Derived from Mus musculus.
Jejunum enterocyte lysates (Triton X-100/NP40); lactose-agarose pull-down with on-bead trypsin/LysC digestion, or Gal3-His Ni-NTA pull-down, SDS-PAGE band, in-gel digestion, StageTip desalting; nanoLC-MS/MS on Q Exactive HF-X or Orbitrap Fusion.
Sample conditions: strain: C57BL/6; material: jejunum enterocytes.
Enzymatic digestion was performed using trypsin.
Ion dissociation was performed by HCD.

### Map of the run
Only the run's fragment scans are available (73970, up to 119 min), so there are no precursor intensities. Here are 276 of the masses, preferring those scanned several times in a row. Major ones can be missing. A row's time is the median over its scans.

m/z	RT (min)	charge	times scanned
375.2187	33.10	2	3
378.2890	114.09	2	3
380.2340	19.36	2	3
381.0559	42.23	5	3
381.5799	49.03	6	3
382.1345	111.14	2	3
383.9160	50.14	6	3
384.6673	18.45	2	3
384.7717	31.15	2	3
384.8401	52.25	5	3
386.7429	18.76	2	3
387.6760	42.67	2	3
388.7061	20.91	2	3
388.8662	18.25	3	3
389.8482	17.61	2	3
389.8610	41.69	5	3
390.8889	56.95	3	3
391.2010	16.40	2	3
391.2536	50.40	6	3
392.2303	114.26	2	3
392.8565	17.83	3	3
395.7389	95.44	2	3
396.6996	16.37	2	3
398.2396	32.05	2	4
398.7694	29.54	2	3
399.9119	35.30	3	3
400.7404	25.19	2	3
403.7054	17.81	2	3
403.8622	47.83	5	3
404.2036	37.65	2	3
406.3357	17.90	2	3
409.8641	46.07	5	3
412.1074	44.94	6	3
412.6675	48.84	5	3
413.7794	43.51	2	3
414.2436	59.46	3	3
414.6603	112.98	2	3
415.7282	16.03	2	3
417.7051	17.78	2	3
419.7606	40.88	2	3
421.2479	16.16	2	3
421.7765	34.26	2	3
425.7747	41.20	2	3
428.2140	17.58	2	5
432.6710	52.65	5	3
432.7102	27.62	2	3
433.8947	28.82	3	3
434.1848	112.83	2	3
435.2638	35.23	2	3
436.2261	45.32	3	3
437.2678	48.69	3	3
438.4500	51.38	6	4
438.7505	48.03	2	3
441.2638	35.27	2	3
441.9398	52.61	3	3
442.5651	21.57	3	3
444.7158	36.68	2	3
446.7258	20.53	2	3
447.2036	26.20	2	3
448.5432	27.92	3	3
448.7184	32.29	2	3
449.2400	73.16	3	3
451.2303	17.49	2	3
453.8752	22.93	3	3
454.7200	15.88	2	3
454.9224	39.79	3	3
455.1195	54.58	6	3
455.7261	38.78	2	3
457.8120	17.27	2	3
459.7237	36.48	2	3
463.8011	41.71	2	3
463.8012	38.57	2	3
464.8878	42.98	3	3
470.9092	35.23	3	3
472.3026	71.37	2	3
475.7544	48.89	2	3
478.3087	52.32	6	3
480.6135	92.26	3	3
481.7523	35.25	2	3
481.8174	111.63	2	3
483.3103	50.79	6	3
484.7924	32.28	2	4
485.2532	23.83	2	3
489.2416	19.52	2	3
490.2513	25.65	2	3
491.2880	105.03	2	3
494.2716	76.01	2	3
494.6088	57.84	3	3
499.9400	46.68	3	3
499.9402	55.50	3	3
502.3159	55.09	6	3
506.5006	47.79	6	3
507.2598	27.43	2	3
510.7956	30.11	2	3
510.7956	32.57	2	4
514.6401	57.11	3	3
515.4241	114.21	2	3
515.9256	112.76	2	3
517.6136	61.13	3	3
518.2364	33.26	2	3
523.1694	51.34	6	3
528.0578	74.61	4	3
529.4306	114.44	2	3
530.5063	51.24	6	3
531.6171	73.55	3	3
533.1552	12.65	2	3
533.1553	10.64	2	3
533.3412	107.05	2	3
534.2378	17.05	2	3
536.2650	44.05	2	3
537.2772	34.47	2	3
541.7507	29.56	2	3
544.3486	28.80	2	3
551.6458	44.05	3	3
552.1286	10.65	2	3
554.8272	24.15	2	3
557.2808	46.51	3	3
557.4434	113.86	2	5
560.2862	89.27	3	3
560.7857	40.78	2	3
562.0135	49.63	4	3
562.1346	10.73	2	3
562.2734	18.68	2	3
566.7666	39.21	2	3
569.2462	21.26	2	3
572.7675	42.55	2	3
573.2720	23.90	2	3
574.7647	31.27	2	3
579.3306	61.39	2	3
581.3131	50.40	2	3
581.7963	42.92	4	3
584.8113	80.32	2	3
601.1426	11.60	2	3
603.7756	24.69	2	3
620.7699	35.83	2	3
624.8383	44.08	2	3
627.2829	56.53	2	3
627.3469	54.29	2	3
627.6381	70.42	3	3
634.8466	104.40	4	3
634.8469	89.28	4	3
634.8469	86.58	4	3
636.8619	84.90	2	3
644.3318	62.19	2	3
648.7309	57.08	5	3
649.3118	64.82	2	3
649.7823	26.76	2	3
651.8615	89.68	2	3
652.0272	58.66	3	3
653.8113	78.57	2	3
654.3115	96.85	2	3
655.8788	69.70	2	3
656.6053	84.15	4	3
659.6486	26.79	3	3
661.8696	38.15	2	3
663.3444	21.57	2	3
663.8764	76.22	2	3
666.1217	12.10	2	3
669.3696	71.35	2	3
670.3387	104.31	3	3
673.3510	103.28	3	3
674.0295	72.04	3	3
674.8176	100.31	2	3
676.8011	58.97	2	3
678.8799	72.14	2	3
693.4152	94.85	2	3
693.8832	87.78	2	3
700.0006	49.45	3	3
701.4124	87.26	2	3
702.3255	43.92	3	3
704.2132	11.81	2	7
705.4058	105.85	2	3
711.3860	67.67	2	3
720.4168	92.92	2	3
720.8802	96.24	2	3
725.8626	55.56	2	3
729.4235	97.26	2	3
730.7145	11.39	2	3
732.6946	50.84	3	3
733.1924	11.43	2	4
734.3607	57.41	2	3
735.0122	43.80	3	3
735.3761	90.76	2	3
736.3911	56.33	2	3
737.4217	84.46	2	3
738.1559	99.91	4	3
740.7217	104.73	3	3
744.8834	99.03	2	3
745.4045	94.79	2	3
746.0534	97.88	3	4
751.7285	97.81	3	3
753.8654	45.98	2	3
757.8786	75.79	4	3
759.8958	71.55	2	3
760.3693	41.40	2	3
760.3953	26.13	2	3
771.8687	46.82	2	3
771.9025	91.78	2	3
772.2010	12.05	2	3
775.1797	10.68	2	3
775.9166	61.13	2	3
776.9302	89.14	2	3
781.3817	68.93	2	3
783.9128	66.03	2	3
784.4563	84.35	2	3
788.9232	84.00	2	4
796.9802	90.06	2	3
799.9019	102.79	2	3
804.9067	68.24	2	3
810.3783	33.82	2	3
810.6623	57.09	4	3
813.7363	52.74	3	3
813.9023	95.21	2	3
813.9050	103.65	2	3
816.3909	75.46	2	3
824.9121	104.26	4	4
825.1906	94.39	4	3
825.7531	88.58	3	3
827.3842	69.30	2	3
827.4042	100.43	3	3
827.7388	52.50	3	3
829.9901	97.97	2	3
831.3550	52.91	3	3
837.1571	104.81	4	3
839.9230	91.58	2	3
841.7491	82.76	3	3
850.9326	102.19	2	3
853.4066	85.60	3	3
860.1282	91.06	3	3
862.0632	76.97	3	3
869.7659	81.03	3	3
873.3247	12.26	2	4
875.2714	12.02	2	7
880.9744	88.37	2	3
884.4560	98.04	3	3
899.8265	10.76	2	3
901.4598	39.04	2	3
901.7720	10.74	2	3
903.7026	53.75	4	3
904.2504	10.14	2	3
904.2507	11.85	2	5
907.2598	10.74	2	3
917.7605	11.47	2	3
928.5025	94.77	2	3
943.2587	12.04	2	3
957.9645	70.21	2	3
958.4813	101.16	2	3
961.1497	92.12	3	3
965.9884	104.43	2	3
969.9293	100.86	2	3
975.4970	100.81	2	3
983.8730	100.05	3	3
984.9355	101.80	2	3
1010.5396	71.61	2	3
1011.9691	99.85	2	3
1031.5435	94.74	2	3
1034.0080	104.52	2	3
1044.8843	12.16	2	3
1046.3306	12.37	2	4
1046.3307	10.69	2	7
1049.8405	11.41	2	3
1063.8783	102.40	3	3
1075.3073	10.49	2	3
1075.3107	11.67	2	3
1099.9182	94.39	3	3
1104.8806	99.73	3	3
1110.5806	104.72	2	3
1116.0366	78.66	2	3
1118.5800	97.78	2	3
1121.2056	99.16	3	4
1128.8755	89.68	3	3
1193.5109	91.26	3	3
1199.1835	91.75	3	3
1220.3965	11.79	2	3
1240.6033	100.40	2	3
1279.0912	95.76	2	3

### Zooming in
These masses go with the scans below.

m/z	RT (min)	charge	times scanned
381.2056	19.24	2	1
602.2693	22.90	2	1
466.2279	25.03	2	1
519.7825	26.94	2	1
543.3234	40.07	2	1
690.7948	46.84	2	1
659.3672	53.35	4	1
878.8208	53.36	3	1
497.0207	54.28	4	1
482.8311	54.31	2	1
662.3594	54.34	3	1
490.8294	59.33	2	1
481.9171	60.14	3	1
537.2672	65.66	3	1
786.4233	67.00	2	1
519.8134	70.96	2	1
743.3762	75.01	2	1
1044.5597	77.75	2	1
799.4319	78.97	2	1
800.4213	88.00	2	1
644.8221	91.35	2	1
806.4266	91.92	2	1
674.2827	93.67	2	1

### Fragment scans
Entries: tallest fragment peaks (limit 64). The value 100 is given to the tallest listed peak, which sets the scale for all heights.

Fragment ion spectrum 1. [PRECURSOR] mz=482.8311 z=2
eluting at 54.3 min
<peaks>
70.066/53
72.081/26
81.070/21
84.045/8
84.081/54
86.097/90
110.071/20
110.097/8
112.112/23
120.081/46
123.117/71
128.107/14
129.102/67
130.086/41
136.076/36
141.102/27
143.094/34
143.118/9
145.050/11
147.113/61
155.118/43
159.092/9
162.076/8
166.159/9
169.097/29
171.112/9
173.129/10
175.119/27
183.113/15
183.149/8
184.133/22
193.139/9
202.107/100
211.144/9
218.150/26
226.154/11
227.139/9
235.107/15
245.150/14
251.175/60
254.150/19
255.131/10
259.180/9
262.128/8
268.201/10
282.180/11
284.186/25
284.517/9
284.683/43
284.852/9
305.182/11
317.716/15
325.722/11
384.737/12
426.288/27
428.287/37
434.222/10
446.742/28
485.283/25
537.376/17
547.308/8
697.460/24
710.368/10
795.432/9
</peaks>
Assignment: [+26.0157]-LKGIVPLAK
Match confidence: 0.75
Annotated peaks: 70.066 (immonium P) | 72.081 (immonium V) | 84.081 (immonium K-NH3) | 86.097 (immonium L/I) | 112.112 (a1) | 129.102 (y1-H2O) | 130.086 (y1-NH3) | 147.113 (y1) | 211.144 (b4-NH3++) | 218.150 (y2) | 251.175 (b2-NH3) | 268.201 (b2) | 282.180 (int. PLA) | 317.716 (b6++) | 428.287 (y4) | 537.376 (b5) | 697.460 (y7)

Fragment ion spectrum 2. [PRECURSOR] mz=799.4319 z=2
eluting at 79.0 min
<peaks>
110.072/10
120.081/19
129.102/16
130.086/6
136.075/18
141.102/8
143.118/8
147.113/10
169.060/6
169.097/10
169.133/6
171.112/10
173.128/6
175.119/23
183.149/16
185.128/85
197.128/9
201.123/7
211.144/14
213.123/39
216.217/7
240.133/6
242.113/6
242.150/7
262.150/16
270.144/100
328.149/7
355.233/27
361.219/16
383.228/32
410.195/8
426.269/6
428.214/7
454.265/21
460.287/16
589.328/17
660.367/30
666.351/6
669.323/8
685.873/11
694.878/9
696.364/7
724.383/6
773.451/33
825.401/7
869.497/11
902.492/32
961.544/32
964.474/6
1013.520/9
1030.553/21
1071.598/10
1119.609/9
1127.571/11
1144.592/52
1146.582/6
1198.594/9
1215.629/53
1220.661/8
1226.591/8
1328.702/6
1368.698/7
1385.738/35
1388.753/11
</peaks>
Assignment: [+26.0157]-SVGLANQELAEVVSR
Match confidence: 0.75
Annotated peaks: 143.118 (int. GL-CO) | 171.112 (int. GL) | 175.119 (y1) | 185.128 (a2) | 213.123 (b2) | 242.150 (a3) | 262.150 (y2) | 270.144 (b3) | 355.233 (a4) | 361.219 (y3) | 383.228 (b4) | 426.269 (a5) | 454.265 (b5) | 460.287 (y4) | 589.328 (y5) | 660.367 (y6) | 696.364 (b7) | 773.451 (y7) | 825.401 (b8) | 902.492 (y8) | 1013.520 (y9-NH3) | 1030.553 (y9) | 1127.571 (y10-NH3) | 1144.592 (y10) | 1198.594 (y11-NH3) | 1215.629 (y11) | 1328.702 (y12) | 1368.698 (y13-NH3) | 1385.738 (y13)

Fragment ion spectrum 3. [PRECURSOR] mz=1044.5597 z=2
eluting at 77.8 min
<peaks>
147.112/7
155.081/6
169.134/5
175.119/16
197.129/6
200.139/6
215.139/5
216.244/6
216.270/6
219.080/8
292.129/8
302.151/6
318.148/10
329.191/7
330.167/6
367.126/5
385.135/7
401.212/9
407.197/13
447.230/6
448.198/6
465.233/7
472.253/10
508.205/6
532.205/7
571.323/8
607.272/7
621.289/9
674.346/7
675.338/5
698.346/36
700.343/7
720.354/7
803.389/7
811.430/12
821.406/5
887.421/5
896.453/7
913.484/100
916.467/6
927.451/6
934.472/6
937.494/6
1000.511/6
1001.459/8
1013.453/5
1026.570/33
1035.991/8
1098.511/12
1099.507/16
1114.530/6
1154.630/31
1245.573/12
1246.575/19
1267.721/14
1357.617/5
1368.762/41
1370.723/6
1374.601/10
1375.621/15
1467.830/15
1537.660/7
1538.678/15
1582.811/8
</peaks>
Assignment: LTDYQVTLQIPAANLSANR
Match confidence: 0.99
Annotated peaks: 175.119 (y1) | 197.129 (b2-H2O) | 215.139 (b2) | 292.129 (int. YQ) | 330.167 (b3) | 447.230 (y4) | 508.205 (int. TDYQ) | 621.289 (b5) | 720.354 (b6) | 803.389 (b7-H2O) | 821.406 (b7) | 896.453 (y9-NH3) | 913.484 (y9) | 916.467 (b8-H2O) | 937.494 (y17++) | 1026.570 (y10) | 1154.630 (y11) | 1267.721 (y12) | 1368.762 (y13) | 1467.830 (y14)
Probable second peptide in the scan: EDGTFYEFGDDIPEAPER/2 at m/z 1043.95, with 401.212 (y3) | 472.253 (y4) | 698.346 (y6) | 811.430 (y7) | 1098.511 (y10) | 1245.573 (y11)

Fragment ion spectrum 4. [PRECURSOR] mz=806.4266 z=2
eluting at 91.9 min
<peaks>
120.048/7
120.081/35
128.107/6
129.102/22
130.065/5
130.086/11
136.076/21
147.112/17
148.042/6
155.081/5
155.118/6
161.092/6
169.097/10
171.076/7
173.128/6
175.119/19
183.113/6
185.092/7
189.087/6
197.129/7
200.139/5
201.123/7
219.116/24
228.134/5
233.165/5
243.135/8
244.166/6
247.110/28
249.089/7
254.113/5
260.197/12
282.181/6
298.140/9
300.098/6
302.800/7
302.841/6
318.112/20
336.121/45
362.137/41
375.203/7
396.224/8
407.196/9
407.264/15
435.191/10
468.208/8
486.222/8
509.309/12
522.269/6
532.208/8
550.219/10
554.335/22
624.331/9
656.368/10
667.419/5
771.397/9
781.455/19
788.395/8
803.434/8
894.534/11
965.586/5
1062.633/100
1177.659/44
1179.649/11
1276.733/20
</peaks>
Assignment: STM[+15.9949]VDPAINLFFLK
Match confidence: 0.99
Annotated peaks: 120.081 (immonium F) | 129.102 (y1-H2O) | 130.086 (y1-NH3) | 147.112 (y1) | 161.092 (a2) | 169.097 (int. PA) | 171.076 (b2-H2O) | 189.087 (b2) | 200.139 (int. IN-CO) | 219.116 (int. M[+15.9949]V-CO) | 228.134 (int. IN) | 247.110 (int. M[+15.9949]V) | 249.089 (int. TM[+15.9949]) | 260.197 (y2) | 282.181 (int. PAI) | 318.112 (b3-H2O) | 336.121 (b3) | 362.137 (int. M[+15.9949]VD) | 375.203 (int. NLF) | 396.224 (int. PAIN) | 407.196 (a4) | 407.264 (y3) | 435.191 (b4) | 486.222 (b5-CH4SO) | 509.309 (int. PAINL) | 522.269 (int. NLFF) | 532.208 (b5-H2O) | 550.219 (b5) | 554.335 (y4) | 667.419 (y5) | 781.455 (y6) | 894.534 (y7) | 965.586 (y8) | 1062.633 (y9) | 1177.659 (y10) | 1276.733 (y11)

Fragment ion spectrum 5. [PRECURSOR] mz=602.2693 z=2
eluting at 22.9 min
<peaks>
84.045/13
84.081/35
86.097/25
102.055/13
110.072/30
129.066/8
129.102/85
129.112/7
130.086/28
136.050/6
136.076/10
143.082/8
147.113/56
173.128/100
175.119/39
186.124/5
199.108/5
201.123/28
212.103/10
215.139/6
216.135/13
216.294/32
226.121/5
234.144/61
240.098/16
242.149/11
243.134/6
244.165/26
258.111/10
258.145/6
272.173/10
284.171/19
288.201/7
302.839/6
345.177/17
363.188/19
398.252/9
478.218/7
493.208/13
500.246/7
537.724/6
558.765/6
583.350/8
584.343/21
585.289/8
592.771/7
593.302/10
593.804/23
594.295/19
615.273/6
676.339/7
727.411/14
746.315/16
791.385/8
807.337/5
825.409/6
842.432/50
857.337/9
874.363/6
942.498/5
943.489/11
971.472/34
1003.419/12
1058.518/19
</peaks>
Assignment: SIEQMDTDHK
Match confidence: 0.99
Annotated peaks: 84.045 (immonium E-H2O) | 84.081 (immonium K-NH3) | 86.097 (immonium L/I) | 102.055 (immonium E) | 110.072 (immonium H) | 129.102 (y1-H2O) | 130.086 (y1-NH3) | 147.113 (y1) | 173.128 (a2) | 201.123 (b2) | 284.171 (y2) | 493.208 (y8-H2O++) | 500.246 (y4) | 615.273 (y5) | 746.315 (y6) | 1003.419 (y8)
Probable second peptide in the scan: RIQSLEDESK/2 at m/z 602.81, with 234.144 (y2) | 363.188 (y3) | 398.252 (b3) | 727.411 (b6) | 842.432 (b7) | 1058.518 (b9)

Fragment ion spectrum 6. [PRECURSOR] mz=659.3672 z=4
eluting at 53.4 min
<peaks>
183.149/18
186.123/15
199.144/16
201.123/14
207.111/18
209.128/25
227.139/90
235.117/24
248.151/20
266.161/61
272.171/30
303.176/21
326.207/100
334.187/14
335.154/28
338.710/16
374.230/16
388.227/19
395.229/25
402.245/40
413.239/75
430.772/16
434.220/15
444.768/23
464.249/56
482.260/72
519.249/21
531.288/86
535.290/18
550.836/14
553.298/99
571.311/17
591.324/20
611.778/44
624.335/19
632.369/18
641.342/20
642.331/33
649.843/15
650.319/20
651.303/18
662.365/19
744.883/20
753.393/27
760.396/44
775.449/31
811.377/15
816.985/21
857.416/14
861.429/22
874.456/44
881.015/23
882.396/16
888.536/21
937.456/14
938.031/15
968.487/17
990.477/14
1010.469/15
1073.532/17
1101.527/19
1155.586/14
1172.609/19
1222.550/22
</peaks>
Assignment: HKPLDIALLQPHVVAQNTQEVQR
Match confidence: 0.99
Annotated peaks: 248.151 (b2-H2O) | 266.161 (b2) | 303.176 (y2) | 334.187 (int. PHV) | 388.227 (b7++) | 402.245 (y3) | 413.239 (int. LDIA) | 444.768 (b8++) | 531.288 (y4) | 591.324 (b5) | 641.342 (y5-H2O) | 744.883 (y13-NH3++) | 753.393 (y13++) | 760.396 (y6) | 775.449 (b7) | 816.985 (b15++) | 857.416 (y7-NH3) | 881.015 (b16++) | 888.536 (b8) | 938.031 (b17++) | 1073.532 (y9) | 1172.609 (y10)

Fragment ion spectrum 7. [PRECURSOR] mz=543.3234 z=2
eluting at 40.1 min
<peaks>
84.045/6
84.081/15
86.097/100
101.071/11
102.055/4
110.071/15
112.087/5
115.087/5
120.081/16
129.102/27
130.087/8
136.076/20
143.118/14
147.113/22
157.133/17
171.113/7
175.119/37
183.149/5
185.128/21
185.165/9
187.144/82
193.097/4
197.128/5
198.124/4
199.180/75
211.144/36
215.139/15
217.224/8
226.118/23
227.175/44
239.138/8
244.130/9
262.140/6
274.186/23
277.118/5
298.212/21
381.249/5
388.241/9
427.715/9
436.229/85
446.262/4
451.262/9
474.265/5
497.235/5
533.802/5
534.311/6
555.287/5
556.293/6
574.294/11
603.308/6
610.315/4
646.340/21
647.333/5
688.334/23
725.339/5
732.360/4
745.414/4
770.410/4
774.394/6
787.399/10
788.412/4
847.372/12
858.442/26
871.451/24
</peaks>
Assignment: none found

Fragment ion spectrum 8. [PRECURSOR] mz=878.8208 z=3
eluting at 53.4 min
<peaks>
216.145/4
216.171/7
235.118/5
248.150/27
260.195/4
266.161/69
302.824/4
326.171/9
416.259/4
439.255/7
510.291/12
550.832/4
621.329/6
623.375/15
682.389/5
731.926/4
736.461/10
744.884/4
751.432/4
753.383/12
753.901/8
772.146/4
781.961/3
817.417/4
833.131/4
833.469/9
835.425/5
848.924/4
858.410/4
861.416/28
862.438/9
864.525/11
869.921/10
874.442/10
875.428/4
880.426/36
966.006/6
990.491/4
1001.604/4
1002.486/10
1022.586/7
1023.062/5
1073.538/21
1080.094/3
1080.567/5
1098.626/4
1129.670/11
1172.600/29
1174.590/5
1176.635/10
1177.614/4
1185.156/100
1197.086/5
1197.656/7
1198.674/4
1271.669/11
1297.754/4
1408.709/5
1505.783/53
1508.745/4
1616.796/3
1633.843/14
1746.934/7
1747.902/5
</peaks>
The same neutral mass as scan 6, in a different charge state and at about the same time. Shared peaks include scan 6's b2, y9, y10 and y13++.
Assignment: HKPLDIALLQPHVVAQNTQEVQR
Match confidence: 0.99
Annotated peaks: 235.118 (int. PH) | 248.150 (b2-H2O) | 266.161 (b2) | 326.171 (int. PLD) | 439.255 (int. PLDI) | 510.291 (int. PLDIA) | 623.375 (int. PLDIAL) | 682.389 (b12++) | 731.926 (b13++) | 744.884 (y13-NH3++) | 753.383 (y13++) | 817.417 (y14++) | 833.131 (y22+++) | 833.469 (y22+++ isotope) | 874.442 (y7) | 1001.604 (b9) | 1002.486 (y8) | 1022.586 (y18++) | 1073.538 (y9) | 1080.094 (y19++) | 1129.670 (b10) | 1172.600 (y10) | 1176.635 (y21-NH3++) | 1185.156 (y21++) | 1271.669 (y11) | 1408.709 (y12) | 1505.783 (y13) | 1616.796 (y14-NH3) | 1633.843 (y14) | 1746.934 (y15)

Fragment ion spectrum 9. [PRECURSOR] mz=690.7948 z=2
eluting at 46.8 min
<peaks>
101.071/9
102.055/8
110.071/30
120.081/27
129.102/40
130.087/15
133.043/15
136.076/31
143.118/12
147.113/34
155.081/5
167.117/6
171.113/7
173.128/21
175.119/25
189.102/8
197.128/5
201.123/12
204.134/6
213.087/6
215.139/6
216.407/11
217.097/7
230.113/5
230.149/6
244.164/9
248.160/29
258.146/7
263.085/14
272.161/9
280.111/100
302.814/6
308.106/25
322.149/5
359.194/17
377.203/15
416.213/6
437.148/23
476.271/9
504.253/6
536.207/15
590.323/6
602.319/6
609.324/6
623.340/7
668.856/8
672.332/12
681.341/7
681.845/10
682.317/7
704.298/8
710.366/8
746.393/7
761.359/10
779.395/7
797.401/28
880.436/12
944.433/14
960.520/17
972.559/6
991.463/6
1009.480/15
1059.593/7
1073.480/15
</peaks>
Assignment: C[+57.0215]FEM[+15.9949]SSFVETK
Match confidence: 0.99
Annotated peaks: 102.055 (immonium E) | 120.081 (immonium F) | 129.102 (y1-H2O) | 130.087 (y1-NH3) | 133.043 (a1) | 147.113 (y1) | 230.149 (y2-H2O) | 248.160 (y2) | 280.111 (a2) | 308.106 (b2) | 359.194 (y3-H2O) | 377.203 (y3) | 437.148 (b3) | 476.271 (y4) | 623.340 (y5) | 710.366 (y6) | 779.395 (y7-H2O) | 797.401 (y7) | 880.436 (y8-CH4SO) | 944.433 (y8) | 1009.480 (y9-CH4SO) | 1073.480 (y9)

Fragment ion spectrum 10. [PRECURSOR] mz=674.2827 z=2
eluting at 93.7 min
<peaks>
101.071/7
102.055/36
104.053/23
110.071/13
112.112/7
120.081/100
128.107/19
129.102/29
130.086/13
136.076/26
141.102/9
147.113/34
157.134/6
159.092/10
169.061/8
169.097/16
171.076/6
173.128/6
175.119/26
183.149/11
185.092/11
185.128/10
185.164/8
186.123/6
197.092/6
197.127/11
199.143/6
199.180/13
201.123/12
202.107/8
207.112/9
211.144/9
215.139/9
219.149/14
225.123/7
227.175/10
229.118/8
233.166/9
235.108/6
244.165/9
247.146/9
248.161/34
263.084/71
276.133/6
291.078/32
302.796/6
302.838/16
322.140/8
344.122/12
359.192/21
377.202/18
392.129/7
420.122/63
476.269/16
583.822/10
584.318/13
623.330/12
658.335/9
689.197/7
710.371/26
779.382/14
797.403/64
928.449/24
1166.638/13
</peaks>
Compared with scan 9, this peptide measures about 33.02 Da lighter. The peaks in common include that scan's y1, y2, y3, y4, y5, y6 and y7.
Assignment: C[+39.9949]FEMSSFVETK
Match confidence: 0.75
Annotated peaks: 102.055 (immonium E) | 104.053 (immonium M) | 120.081 (immonium F) | 129.102 (y1-H2O) | 130.086 (y1-NH3) | 147.113 (y1) | 201.123 (int. VE-CO) | 207.112 (int. SF-CO) | 219.149 (int. FV-CO) | 229.118 (int. VE) | 235.108 (int. SF) | 247.146 (int. FV) | 248.161 (y2) | 263.084 (a2) | 291.078 (b2) | 322.140 (int. SSF) | 359.192 (y3-H2O) | 377.202 (y3) | 392.129 (a3) | 420.122 (b3) | 476.269 (y4) | 623.330 (y5) | 710.371 (y6) | 779.382 (y7-H2O) | 797.403 (y7) | 928.449 (y8)

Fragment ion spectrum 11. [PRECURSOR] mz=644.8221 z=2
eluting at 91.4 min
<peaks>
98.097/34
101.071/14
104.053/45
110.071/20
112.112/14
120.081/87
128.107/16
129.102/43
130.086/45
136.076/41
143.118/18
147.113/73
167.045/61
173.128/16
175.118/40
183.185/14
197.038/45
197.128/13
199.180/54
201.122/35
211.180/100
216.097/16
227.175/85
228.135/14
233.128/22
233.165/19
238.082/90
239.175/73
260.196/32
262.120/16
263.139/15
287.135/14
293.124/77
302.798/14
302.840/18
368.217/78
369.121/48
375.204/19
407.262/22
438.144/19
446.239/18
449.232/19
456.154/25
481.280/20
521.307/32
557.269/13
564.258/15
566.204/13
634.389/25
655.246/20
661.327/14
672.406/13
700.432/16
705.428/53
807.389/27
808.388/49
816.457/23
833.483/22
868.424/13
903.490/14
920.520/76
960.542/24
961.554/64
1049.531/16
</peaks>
Assignment: no peptide assigned

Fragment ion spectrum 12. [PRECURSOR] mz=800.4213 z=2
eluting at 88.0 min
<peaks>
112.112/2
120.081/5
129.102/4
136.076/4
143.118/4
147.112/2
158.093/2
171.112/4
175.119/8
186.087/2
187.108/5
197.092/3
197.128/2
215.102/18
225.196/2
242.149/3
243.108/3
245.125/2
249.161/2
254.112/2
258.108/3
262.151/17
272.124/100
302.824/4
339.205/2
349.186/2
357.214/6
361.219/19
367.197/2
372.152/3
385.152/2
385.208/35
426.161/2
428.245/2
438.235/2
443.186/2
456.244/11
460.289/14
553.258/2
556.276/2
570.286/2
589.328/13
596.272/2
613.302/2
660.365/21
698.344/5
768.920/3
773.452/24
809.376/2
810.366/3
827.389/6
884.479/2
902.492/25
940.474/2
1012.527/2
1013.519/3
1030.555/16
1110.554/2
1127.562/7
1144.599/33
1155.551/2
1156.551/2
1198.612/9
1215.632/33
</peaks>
Assignment: S[+27.9949]VGLANQELAEVVSR
Match confidence: 0.50
Also possible: [+27.9949]-SVGLANQELAEVVSR (0.35)
Annotated peaks for the first candidate: 143.118 (int. GL-CO) | 158.093 (y1-NH3) | 171.112 (int. GL) | 175.119 (y1) | 186.087 (int. AN) | 187.108 (a2) | 197.092 (b2-H2O) | 215.102 (b2) | 242.149 (int. GLA) | 243.108 (int. NQ) | 245.125 (y2-NH3) | 254.112 (b3-H2O) | 258.108 (int. QE) | 262.151 (y2) | 272.124 (b3) | 357.214 (a4) | 361.219 (y3) | 367.197 (b4-H2O) | 372.152 (int. NQE) | 385.208 (b4) | 438.235 (b5-H2O) | 443.186 (int. ANQE) | 456.244 (b5) | 460.289 (y4) | 553.258 (b6-NH3) | 570.286 (b6) | 589.328 (y5) | 660.365 (y6) | 698.344 (b7) | 773.452 (y7) | 809.376 (b8-H2O) | 810.366 (b8-NH3) | 827.389 (b8) | 884.479 (y8-H2O) | 902.492 (y8) | 940.474 (b9) | 1013.519 (y9-NH3) | 1030.555 (y9) | 1127.562 (y10-NH3) | 1144.599 (y10) | 1198.612 (y11-NH3) | 1215.632 (y11)

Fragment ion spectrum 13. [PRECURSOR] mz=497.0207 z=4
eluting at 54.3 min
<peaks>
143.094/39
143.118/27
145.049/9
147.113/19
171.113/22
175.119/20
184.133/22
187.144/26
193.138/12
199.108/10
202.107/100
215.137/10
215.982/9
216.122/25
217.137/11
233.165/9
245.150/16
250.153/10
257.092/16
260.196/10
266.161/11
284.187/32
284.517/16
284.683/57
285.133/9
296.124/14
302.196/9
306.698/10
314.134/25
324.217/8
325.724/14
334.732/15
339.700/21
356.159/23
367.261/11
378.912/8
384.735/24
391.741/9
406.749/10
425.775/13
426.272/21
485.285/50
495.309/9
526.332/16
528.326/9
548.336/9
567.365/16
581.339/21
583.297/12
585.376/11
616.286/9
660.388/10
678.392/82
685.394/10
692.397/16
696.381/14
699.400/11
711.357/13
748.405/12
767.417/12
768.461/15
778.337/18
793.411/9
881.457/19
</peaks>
Assignment: AVFHQLANLPTDPPSIHK
Match confidence: 0.99
Annotated peaks: 143.118 (a2) | 147.113 (y1) | 171.113 (b2) | 266.161 (y2-H2O) | 296.124 (int. PTD-H2O) | 314.134 (int. PTD) | 339.700 (y6++) | 581.339 (y5) | 583.297 (b5) | 660.388 (y6-H2O) | 678.392 (y6) | 696.381 (b6) | 767.417 (b7) | 793.411 (y7) | 881.457 (b8)

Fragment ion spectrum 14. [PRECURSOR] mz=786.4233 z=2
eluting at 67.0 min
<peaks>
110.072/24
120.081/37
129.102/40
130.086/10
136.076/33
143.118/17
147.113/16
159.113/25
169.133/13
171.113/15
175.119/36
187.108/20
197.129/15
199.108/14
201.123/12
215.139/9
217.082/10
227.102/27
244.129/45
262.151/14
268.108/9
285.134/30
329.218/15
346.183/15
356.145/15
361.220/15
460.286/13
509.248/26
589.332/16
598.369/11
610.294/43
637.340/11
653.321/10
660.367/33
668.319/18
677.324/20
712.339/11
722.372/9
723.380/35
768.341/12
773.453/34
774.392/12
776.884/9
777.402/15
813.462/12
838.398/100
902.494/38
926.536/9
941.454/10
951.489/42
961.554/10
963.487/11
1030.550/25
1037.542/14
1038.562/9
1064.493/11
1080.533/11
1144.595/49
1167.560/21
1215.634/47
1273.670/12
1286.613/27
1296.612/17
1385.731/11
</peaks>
Assignment: SVGLANQELAEVVSR
Match confidence: 0.99
Annotated peaks: 159.113 (a2) | 175.119 (y1) | 187.108 (b2) | 244.129 (b3) | 262.151 (y2) | 361.220 (y3) | 460.286 (y4) | 589.332 (y5) | 653.321 (b7-NH3) | 660.367 (y6) | 773.453 (y7) | 902.494 (y8) | 1030.550 (y9) | 1144.595 (y10) | 1215.634 (y11) | 1385.731 (y13)
Probable second peptide in the scan: KPGM[+15.9949]FFNPEESELDLTYGNR/3 at m/z 787.36, with 346.183 (y3) | 509.248 (y4) | 610.294 (y5) | 723.380 (y6) | 951.489 (y8) | 1064.493 (b9) | 1080.533 (y9) | 1167.560 (y10) | 1296.612 (y11)

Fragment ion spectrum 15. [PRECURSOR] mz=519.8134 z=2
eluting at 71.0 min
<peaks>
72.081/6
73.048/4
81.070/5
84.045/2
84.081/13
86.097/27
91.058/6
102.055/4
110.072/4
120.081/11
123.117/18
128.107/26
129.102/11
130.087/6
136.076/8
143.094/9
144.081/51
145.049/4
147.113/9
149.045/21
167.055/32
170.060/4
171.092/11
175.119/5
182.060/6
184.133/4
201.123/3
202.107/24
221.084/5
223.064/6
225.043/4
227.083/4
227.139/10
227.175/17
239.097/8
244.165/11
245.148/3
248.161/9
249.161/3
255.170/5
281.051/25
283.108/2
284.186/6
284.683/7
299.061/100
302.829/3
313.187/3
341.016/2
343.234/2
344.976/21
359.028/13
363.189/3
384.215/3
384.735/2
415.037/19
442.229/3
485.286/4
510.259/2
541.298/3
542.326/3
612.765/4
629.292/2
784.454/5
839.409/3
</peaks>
Assignment: KTIAYTLTK
Match confidence: 0.90
Annotated peaks: 84.081 (immonium K-NH3) | 86.097 (immonium L/I) | 129.102 (y1-H2O) | 130.087 (y1-NH3) | 136.076 (immonium Y) | 147.113 (y1) | 248.161 (y2) | 313.187 (y5++) | 343.234 (b3)

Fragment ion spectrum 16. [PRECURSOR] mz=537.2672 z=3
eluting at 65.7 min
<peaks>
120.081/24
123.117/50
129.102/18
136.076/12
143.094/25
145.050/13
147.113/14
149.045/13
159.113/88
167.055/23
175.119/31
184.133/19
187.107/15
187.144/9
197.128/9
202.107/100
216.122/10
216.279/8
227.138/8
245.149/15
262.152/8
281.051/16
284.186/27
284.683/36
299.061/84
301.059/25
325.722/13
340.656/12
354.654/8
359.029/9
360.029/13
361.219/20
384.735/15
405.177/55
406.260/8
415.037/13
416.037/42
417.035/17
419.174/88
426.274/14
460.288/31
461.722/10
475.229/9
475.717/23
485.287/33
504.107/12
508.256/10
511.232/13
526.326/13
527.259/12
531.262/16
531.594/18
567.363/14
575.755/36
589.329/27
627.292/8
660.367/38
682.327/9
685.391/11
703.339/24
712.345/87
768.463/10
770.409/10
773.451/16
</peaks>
Against scan 14, the neutral mass is about 37.95 Da heavier. The peaks in common include scan 14's b2, y1, y2, y3, y4, y5, y6 and y7.
Assignment: SVGLANQELAEVVSR + a calcium ion in place of two protons (+37.947 Da) (site open)
Match confidence: 0.90
Annotated peaks: 159.113 (a2) | 175.119 (y1) | 187.107 (b2) | 262.152 (y2) | 361.219 (y3) | 460.288 (y4) | 461.722 (y8-H2O++) | 475.229 (y13+++) | 508.256 (y14+++) | 531.262 (prec-H2O+++) | 531.594 (prec-NH3+++) | 589.329 (y5) | 627.292 (y11++) | 660.367 (y6) | 703.339 (y13-H2O++) | 712.345 (y13++) | 773.451 (y7)

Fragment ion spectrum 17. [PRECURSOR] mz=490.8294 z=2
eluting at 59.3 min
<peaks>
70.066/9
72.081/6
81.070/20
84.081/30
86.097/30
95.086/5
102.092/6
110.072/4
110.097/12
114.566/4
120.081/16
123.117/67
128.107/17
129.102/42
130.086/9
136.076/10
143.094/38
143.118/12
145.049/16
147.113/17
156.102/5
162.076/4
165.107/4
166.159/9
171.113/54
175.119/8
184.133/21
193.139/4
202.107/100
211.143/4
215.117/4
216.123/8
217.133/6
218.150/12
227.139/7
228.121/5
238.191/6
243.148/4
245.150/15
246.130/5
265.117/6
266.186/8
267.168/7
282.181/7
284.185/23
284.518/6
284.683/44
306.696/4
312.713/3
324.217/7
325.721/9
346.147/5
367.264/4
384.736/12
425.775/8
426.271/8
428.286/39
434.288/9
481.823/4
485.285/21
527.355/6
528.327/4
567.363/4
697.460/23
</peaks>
Assignment: [+42.0106]-LKGIVPLAK
Match confidence: 0.75
Also possible: LK[+42.0106]GIVPLAK (0.15)
Annotated peaks for the first candidate: 70.066 (immonium P) | 72.081 (immonium V) | 84.081 (immonium K-NH3) | 86.097 (immonium L/I) | 128.107 (a1) | 129.102 (y1-H2O) | 130.086 (y1-NH3) | 147.113 (y1) | 156.102 (b1) | 218.150 (y2) | 266.186 (b2-H2O) | 267.168 (b2-NH3) | 282.181 (int. PLA) | 428.286 (y4) | 481.823 (prec-H2O++) | 527.355 (y5) | 697.460 (y7)

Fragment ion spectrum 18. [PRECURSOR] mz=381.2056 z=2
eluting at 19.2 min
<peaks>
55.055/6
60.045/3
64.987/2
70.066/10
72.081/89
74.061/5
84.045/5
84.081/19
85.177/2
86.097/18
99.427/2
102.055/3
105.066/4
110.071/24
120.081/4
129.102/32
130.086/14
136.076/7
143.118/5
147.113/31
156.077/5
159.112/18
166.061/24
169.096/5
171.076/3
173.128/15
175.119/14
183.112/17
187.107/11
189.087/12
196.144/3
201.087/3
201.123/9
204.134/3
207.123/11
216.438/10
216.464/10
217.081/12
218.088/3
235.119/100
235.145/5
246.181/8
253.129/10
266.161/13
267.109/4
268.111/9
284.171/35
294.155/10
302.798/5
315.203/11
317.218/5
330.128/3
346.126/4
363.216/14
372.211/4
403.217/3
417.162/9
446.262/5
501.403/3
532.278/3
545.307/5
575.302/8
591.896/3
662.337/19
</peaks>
Assignment: VSEEAVK
Match confidence: 0.99
Annotated peaks: 60.045 (immonium S) | 72.081 (immonium V) | 84.045 (immonium E-H2O) | 84.081 (immonium K-NH3) | 102.055 (immonium E) | 129.102 (y1-H2O) | 130.086 (y1-NH3) | 147.113 (y1) | 159.112 (a2) | 169.096 (b2-H2O) | 187.107 (b2) | 246.181 (y2) | 317.218 (y3) | 330.128 (int. EEA) | 346.126 (int. SEE) | 417.162 (int. SEEA) | 446.262 (y4) | 575.302 (y5) | 662.337 (y6)

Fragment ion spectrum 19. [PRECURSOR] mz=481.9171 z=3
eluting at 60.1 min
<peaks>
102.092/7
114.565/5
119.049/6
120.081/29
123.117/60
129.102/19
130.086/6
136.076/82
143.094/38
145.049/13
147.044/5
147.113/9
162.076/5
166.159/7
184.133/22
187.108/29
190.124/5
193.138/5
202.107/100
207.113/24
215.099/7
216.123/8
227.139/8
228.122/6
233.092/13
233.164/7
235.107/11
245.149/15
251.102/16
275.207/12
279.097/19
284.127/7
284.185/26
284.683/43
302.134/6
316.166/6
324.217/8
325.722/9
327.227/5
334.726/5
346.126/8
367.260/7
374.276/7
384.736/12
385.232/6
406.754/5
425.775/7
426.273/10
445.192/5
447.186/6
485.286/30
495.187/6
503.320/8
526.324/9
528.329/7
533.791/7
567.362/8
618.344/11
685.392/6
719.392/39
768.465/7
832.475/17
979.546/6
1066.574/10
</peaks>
Assignment: YDVSFITDEVKK
Match confidence: 0.99
Annotated peaks: 120.081 (immonium F) | 129.102 (y1-H2O) | 130.086 (y1-NH3) | 136.076 (immonium Y) | 147.113 (y1) | 251.102 (a2) | 275.207 (y2) | 279.097 (b2) | 302.134 (int. DVS) | 346.126 (int. TDE) | 374.276 (y3) | 445.192 (int. TDEV) | 447.186 (b4-H2O) | 503.320 (y4) | 533.791 (y9++) | 618.344 (y5) | 719.392 (y6) | 832.475 (y7) | 979.546 (y8) | 1066.574 (y9)

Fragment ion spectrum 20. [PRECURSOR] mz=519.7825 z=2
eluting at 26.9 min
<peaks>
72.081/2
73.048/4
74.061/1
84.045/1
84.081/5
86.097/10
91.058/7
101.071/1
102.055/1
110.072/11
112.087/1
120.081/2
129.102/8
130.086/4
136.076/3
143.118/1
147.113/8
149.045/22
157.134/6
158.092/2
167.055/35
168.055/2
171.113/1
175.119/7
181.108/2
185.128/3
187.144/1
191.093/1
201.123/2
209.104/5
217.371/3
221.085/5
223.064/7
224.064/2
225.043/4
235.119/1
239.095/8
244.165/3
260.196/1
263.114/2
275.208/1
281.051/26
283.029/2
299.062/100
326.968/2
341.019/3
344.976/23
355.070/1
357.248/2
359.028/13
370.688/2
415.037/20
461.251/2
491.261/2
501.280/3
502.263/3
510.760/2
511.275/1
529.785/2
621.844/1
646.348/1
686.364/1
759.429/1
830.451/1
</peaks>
Assignment: HAELSGSPLK
Match confidence: 0.90
Annotated peaks: 84.045 (immonium E-H2O) | 84.081 (immonium K-NH3) | 86.097 (immonium L/I) | 102.055 (immonium E) | 110.072 (immonium H) | 129.102 (y1-H2O) | 130.086 (y1-NH3) | 147.113 (y1) | 181.108 (a2) | 191.093 (b2-H2O) | 209.104 (b2) | 260.196 (y2) | 357.248 (y3) | 511.275 (prec-NH3++) | 830.451 (y8)

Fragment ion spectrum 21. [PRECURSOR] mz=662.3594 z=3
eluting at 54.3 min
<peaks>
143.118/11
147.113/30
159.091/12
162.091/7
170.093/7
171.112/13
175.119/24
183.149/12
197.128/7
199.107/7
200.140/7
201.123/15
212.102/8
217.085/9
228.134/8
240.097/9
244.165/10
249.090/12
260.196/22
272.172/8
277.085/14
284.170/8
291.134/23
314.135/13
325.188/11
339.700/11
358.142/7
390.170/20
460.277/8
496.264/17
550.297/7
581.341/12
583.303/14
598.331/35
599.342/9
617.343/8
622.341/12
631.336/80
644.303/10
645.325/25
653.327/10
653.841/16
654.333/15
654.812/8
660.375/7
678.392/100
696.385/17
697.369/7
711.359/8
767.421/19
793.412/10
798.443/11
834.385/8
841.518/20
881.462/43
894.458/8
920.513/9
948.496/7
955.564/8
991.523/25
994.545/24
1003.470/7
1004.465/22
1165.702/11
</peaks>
Same neutral mass as scan 13, at another charge and at about the same time. Shared peaks include scan 13's b6, b7, b8, y1, y5, y6, y6++ and y7.
Assignment: AVFHQLANLPTDPPSIHK
Match confidence: 0.99
Annotated peaks: 143.118 (a2) | 147.113 (y1) | 171.112 (b2) | 199.107 (int. PT) | 200.140 (int. NL-CO) | 201.123 (int. SI) | 228.134 (int. NL) | 284.170 (y2) | 314.135 (int. PTD) | 325.188 (int. NLP) | 339.700 (y6++) | 496.264 (y9++) | 581.341 (y5) | 583.303 (b5) | 645.325 (b12-H2O++) | 654.333 (b12++) | 660.375 (y6-H2O) | 678.392 (y6) | 696.385 (b6) | 767.421 (b7) | 793.412 (y7) | 881.462 (b8) | 894.458 (y8) | 948.496 (y17-H2O++) | 991.523 (y9) | 994.545 (b9)

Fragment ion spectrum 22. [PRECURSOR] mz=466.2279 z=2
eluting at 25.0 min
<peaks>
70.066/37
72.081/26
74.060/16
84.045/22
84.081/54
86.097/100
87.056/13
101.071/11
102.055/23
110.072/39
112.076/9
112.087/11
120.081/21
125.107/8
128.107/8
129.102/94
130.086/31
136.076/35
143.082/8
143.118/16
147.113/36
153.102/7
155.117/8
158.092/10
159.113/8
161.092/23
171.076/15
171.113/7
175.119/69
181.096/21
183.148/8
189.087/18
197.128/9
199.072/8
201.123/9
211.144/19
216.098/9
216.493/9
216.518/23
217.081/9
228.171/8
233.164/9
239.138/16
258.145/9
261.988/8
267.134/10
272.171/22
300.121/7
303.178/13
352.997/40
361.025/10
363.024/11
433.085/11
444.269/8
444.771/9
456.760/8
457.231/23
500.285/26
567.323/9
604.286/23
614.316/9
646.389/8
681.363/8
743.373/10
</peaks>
Assignment: TSENPIDR
Match confidence: 0.98
Annotated peaks: 70.066 (immonium P) | 74.060 (a1) | 84.045 (immonium E-H2O) | 86.097 (immonium L/I) | 87.056 (immonium N) | 102.055 (immonium E) | 112.087 (immonium R-NH3) | 158.092 (y1-NH3) | 161.092 (a2) | 171.076 (b2-H2O) | 175.119 (y1) | 189.087 (b2) | 300.121 (b3-H2O) | 457.231 (prec-H2O++) | 500.285 (y4) | 614.316 (y5) | 743.373 (y6)

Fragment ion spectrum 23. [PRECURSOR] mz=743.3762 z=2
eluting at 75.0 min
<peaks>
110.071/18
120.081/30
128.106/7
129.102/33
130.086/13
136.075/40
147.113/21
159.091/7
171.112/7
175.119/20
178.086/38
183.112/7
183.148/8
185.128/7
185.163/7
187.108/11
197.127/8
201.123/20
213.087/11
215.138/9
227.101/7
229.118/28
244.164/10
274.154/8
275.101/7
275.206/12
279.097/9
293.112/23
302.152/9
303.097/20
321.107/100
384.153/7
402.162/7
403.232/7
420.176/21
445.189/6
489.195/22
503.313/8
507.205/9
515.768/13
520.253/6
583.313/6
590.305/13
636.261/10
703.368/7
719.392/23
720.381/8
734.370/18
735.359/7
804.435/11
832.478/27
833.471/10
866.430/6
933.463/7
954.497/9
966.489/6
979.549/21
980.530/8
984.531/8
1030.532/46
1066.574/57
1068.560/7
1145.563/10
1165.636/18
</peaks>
Compared with scan 19, this peptide measures about 42.01 Da heavier. The peaks in common include scan 19's y1, y2, y4, y6, y7, y8 and y9. Shifted by that mass: that scan's b2 to 321.107.
Assignment: [+42.0106]-YDVSFITDEVKK
Match confidence: 0.85
Annotated peaks: 120.081 (immonium F) | 129.102 (y1-H2O) | 130.086 (y1-NH3) | 136.075 (immonium Y) | 147.113 (y1) | 178.086 (a1) | 187.108 (int. VS) | 197.127 (int. IT-H2O) | 201.123 (int. EV-CO) | 215.138 (int. IT) | 229.118 (int. EV) | 275.206 (y2) | 293.112 (a2) | 303.097 (b2-H2O) | 321.107 (b2) | 402.162 (b3-H2O) | 420.176 (b3) | 445.189 (int. TDEV) | 489.195 (b4-H2O) | 503.313 (y4) | 507.205 (b4) | 636.261 (b5-H2O) | 719.392 (y6) | 734.370 (prec-H2O++) | 832.478 (y7) | 979.549 (y8) | 1066.574 (y9) | 1165.636 (y10)

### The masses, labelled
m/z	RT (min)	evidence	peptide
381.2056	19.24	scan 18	VSEEAVK
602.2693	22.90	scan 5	SIEQMDTDHK
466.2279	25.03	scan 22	TSENPIDR
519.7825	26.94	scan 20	HAELSGSPLK
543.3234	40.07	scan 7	unassigned
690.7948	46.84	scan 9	C[+57.0215]FEM[+15.9949]SSFVETK
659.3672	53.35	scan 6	HKPLDIALLQPHVVAQNTQEVQR
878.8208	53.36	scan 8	HKPLDIALLQPHVVAQNTQEVQR
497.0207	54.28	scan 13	AVFHQLANLPTDPPSIHK
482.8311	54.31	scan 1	[+26.0157]-LKGIVPLAK (uncertain)
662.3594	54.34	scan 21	AVFHQLANLPTDPPSIHK
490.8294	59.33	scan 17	[+42.0106]-LKGIVPLAK (site uncertain)
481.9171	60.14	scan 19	YDVSFITDEVKK
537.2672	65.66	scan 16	SVGLANQELAEVVSR and a calcium ion in place of two protons (+37.947 Da), position not fixed by the fragments
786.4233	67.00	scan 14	SVGLANQELAEVVSR
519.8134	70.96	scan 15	KTIAYTLTK
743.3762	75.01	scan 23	[+42.0106]-YDVSFITDEVKK
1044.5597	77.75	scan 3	LTDYQVTLQIPAANLSANR
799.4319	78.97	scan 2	[+26.0157]-SVGLANQELAEVVSR (uncertain)
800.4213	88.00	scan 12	S[+27.9949]VGLANQELAEVVSR (site uncertain)
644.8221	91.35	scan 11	unassigned
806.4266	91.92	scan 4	STM[+15.9949]VDPAINLFFLK
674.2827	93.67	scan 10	C[+39.9949]FEMSSFVETK (uncertain)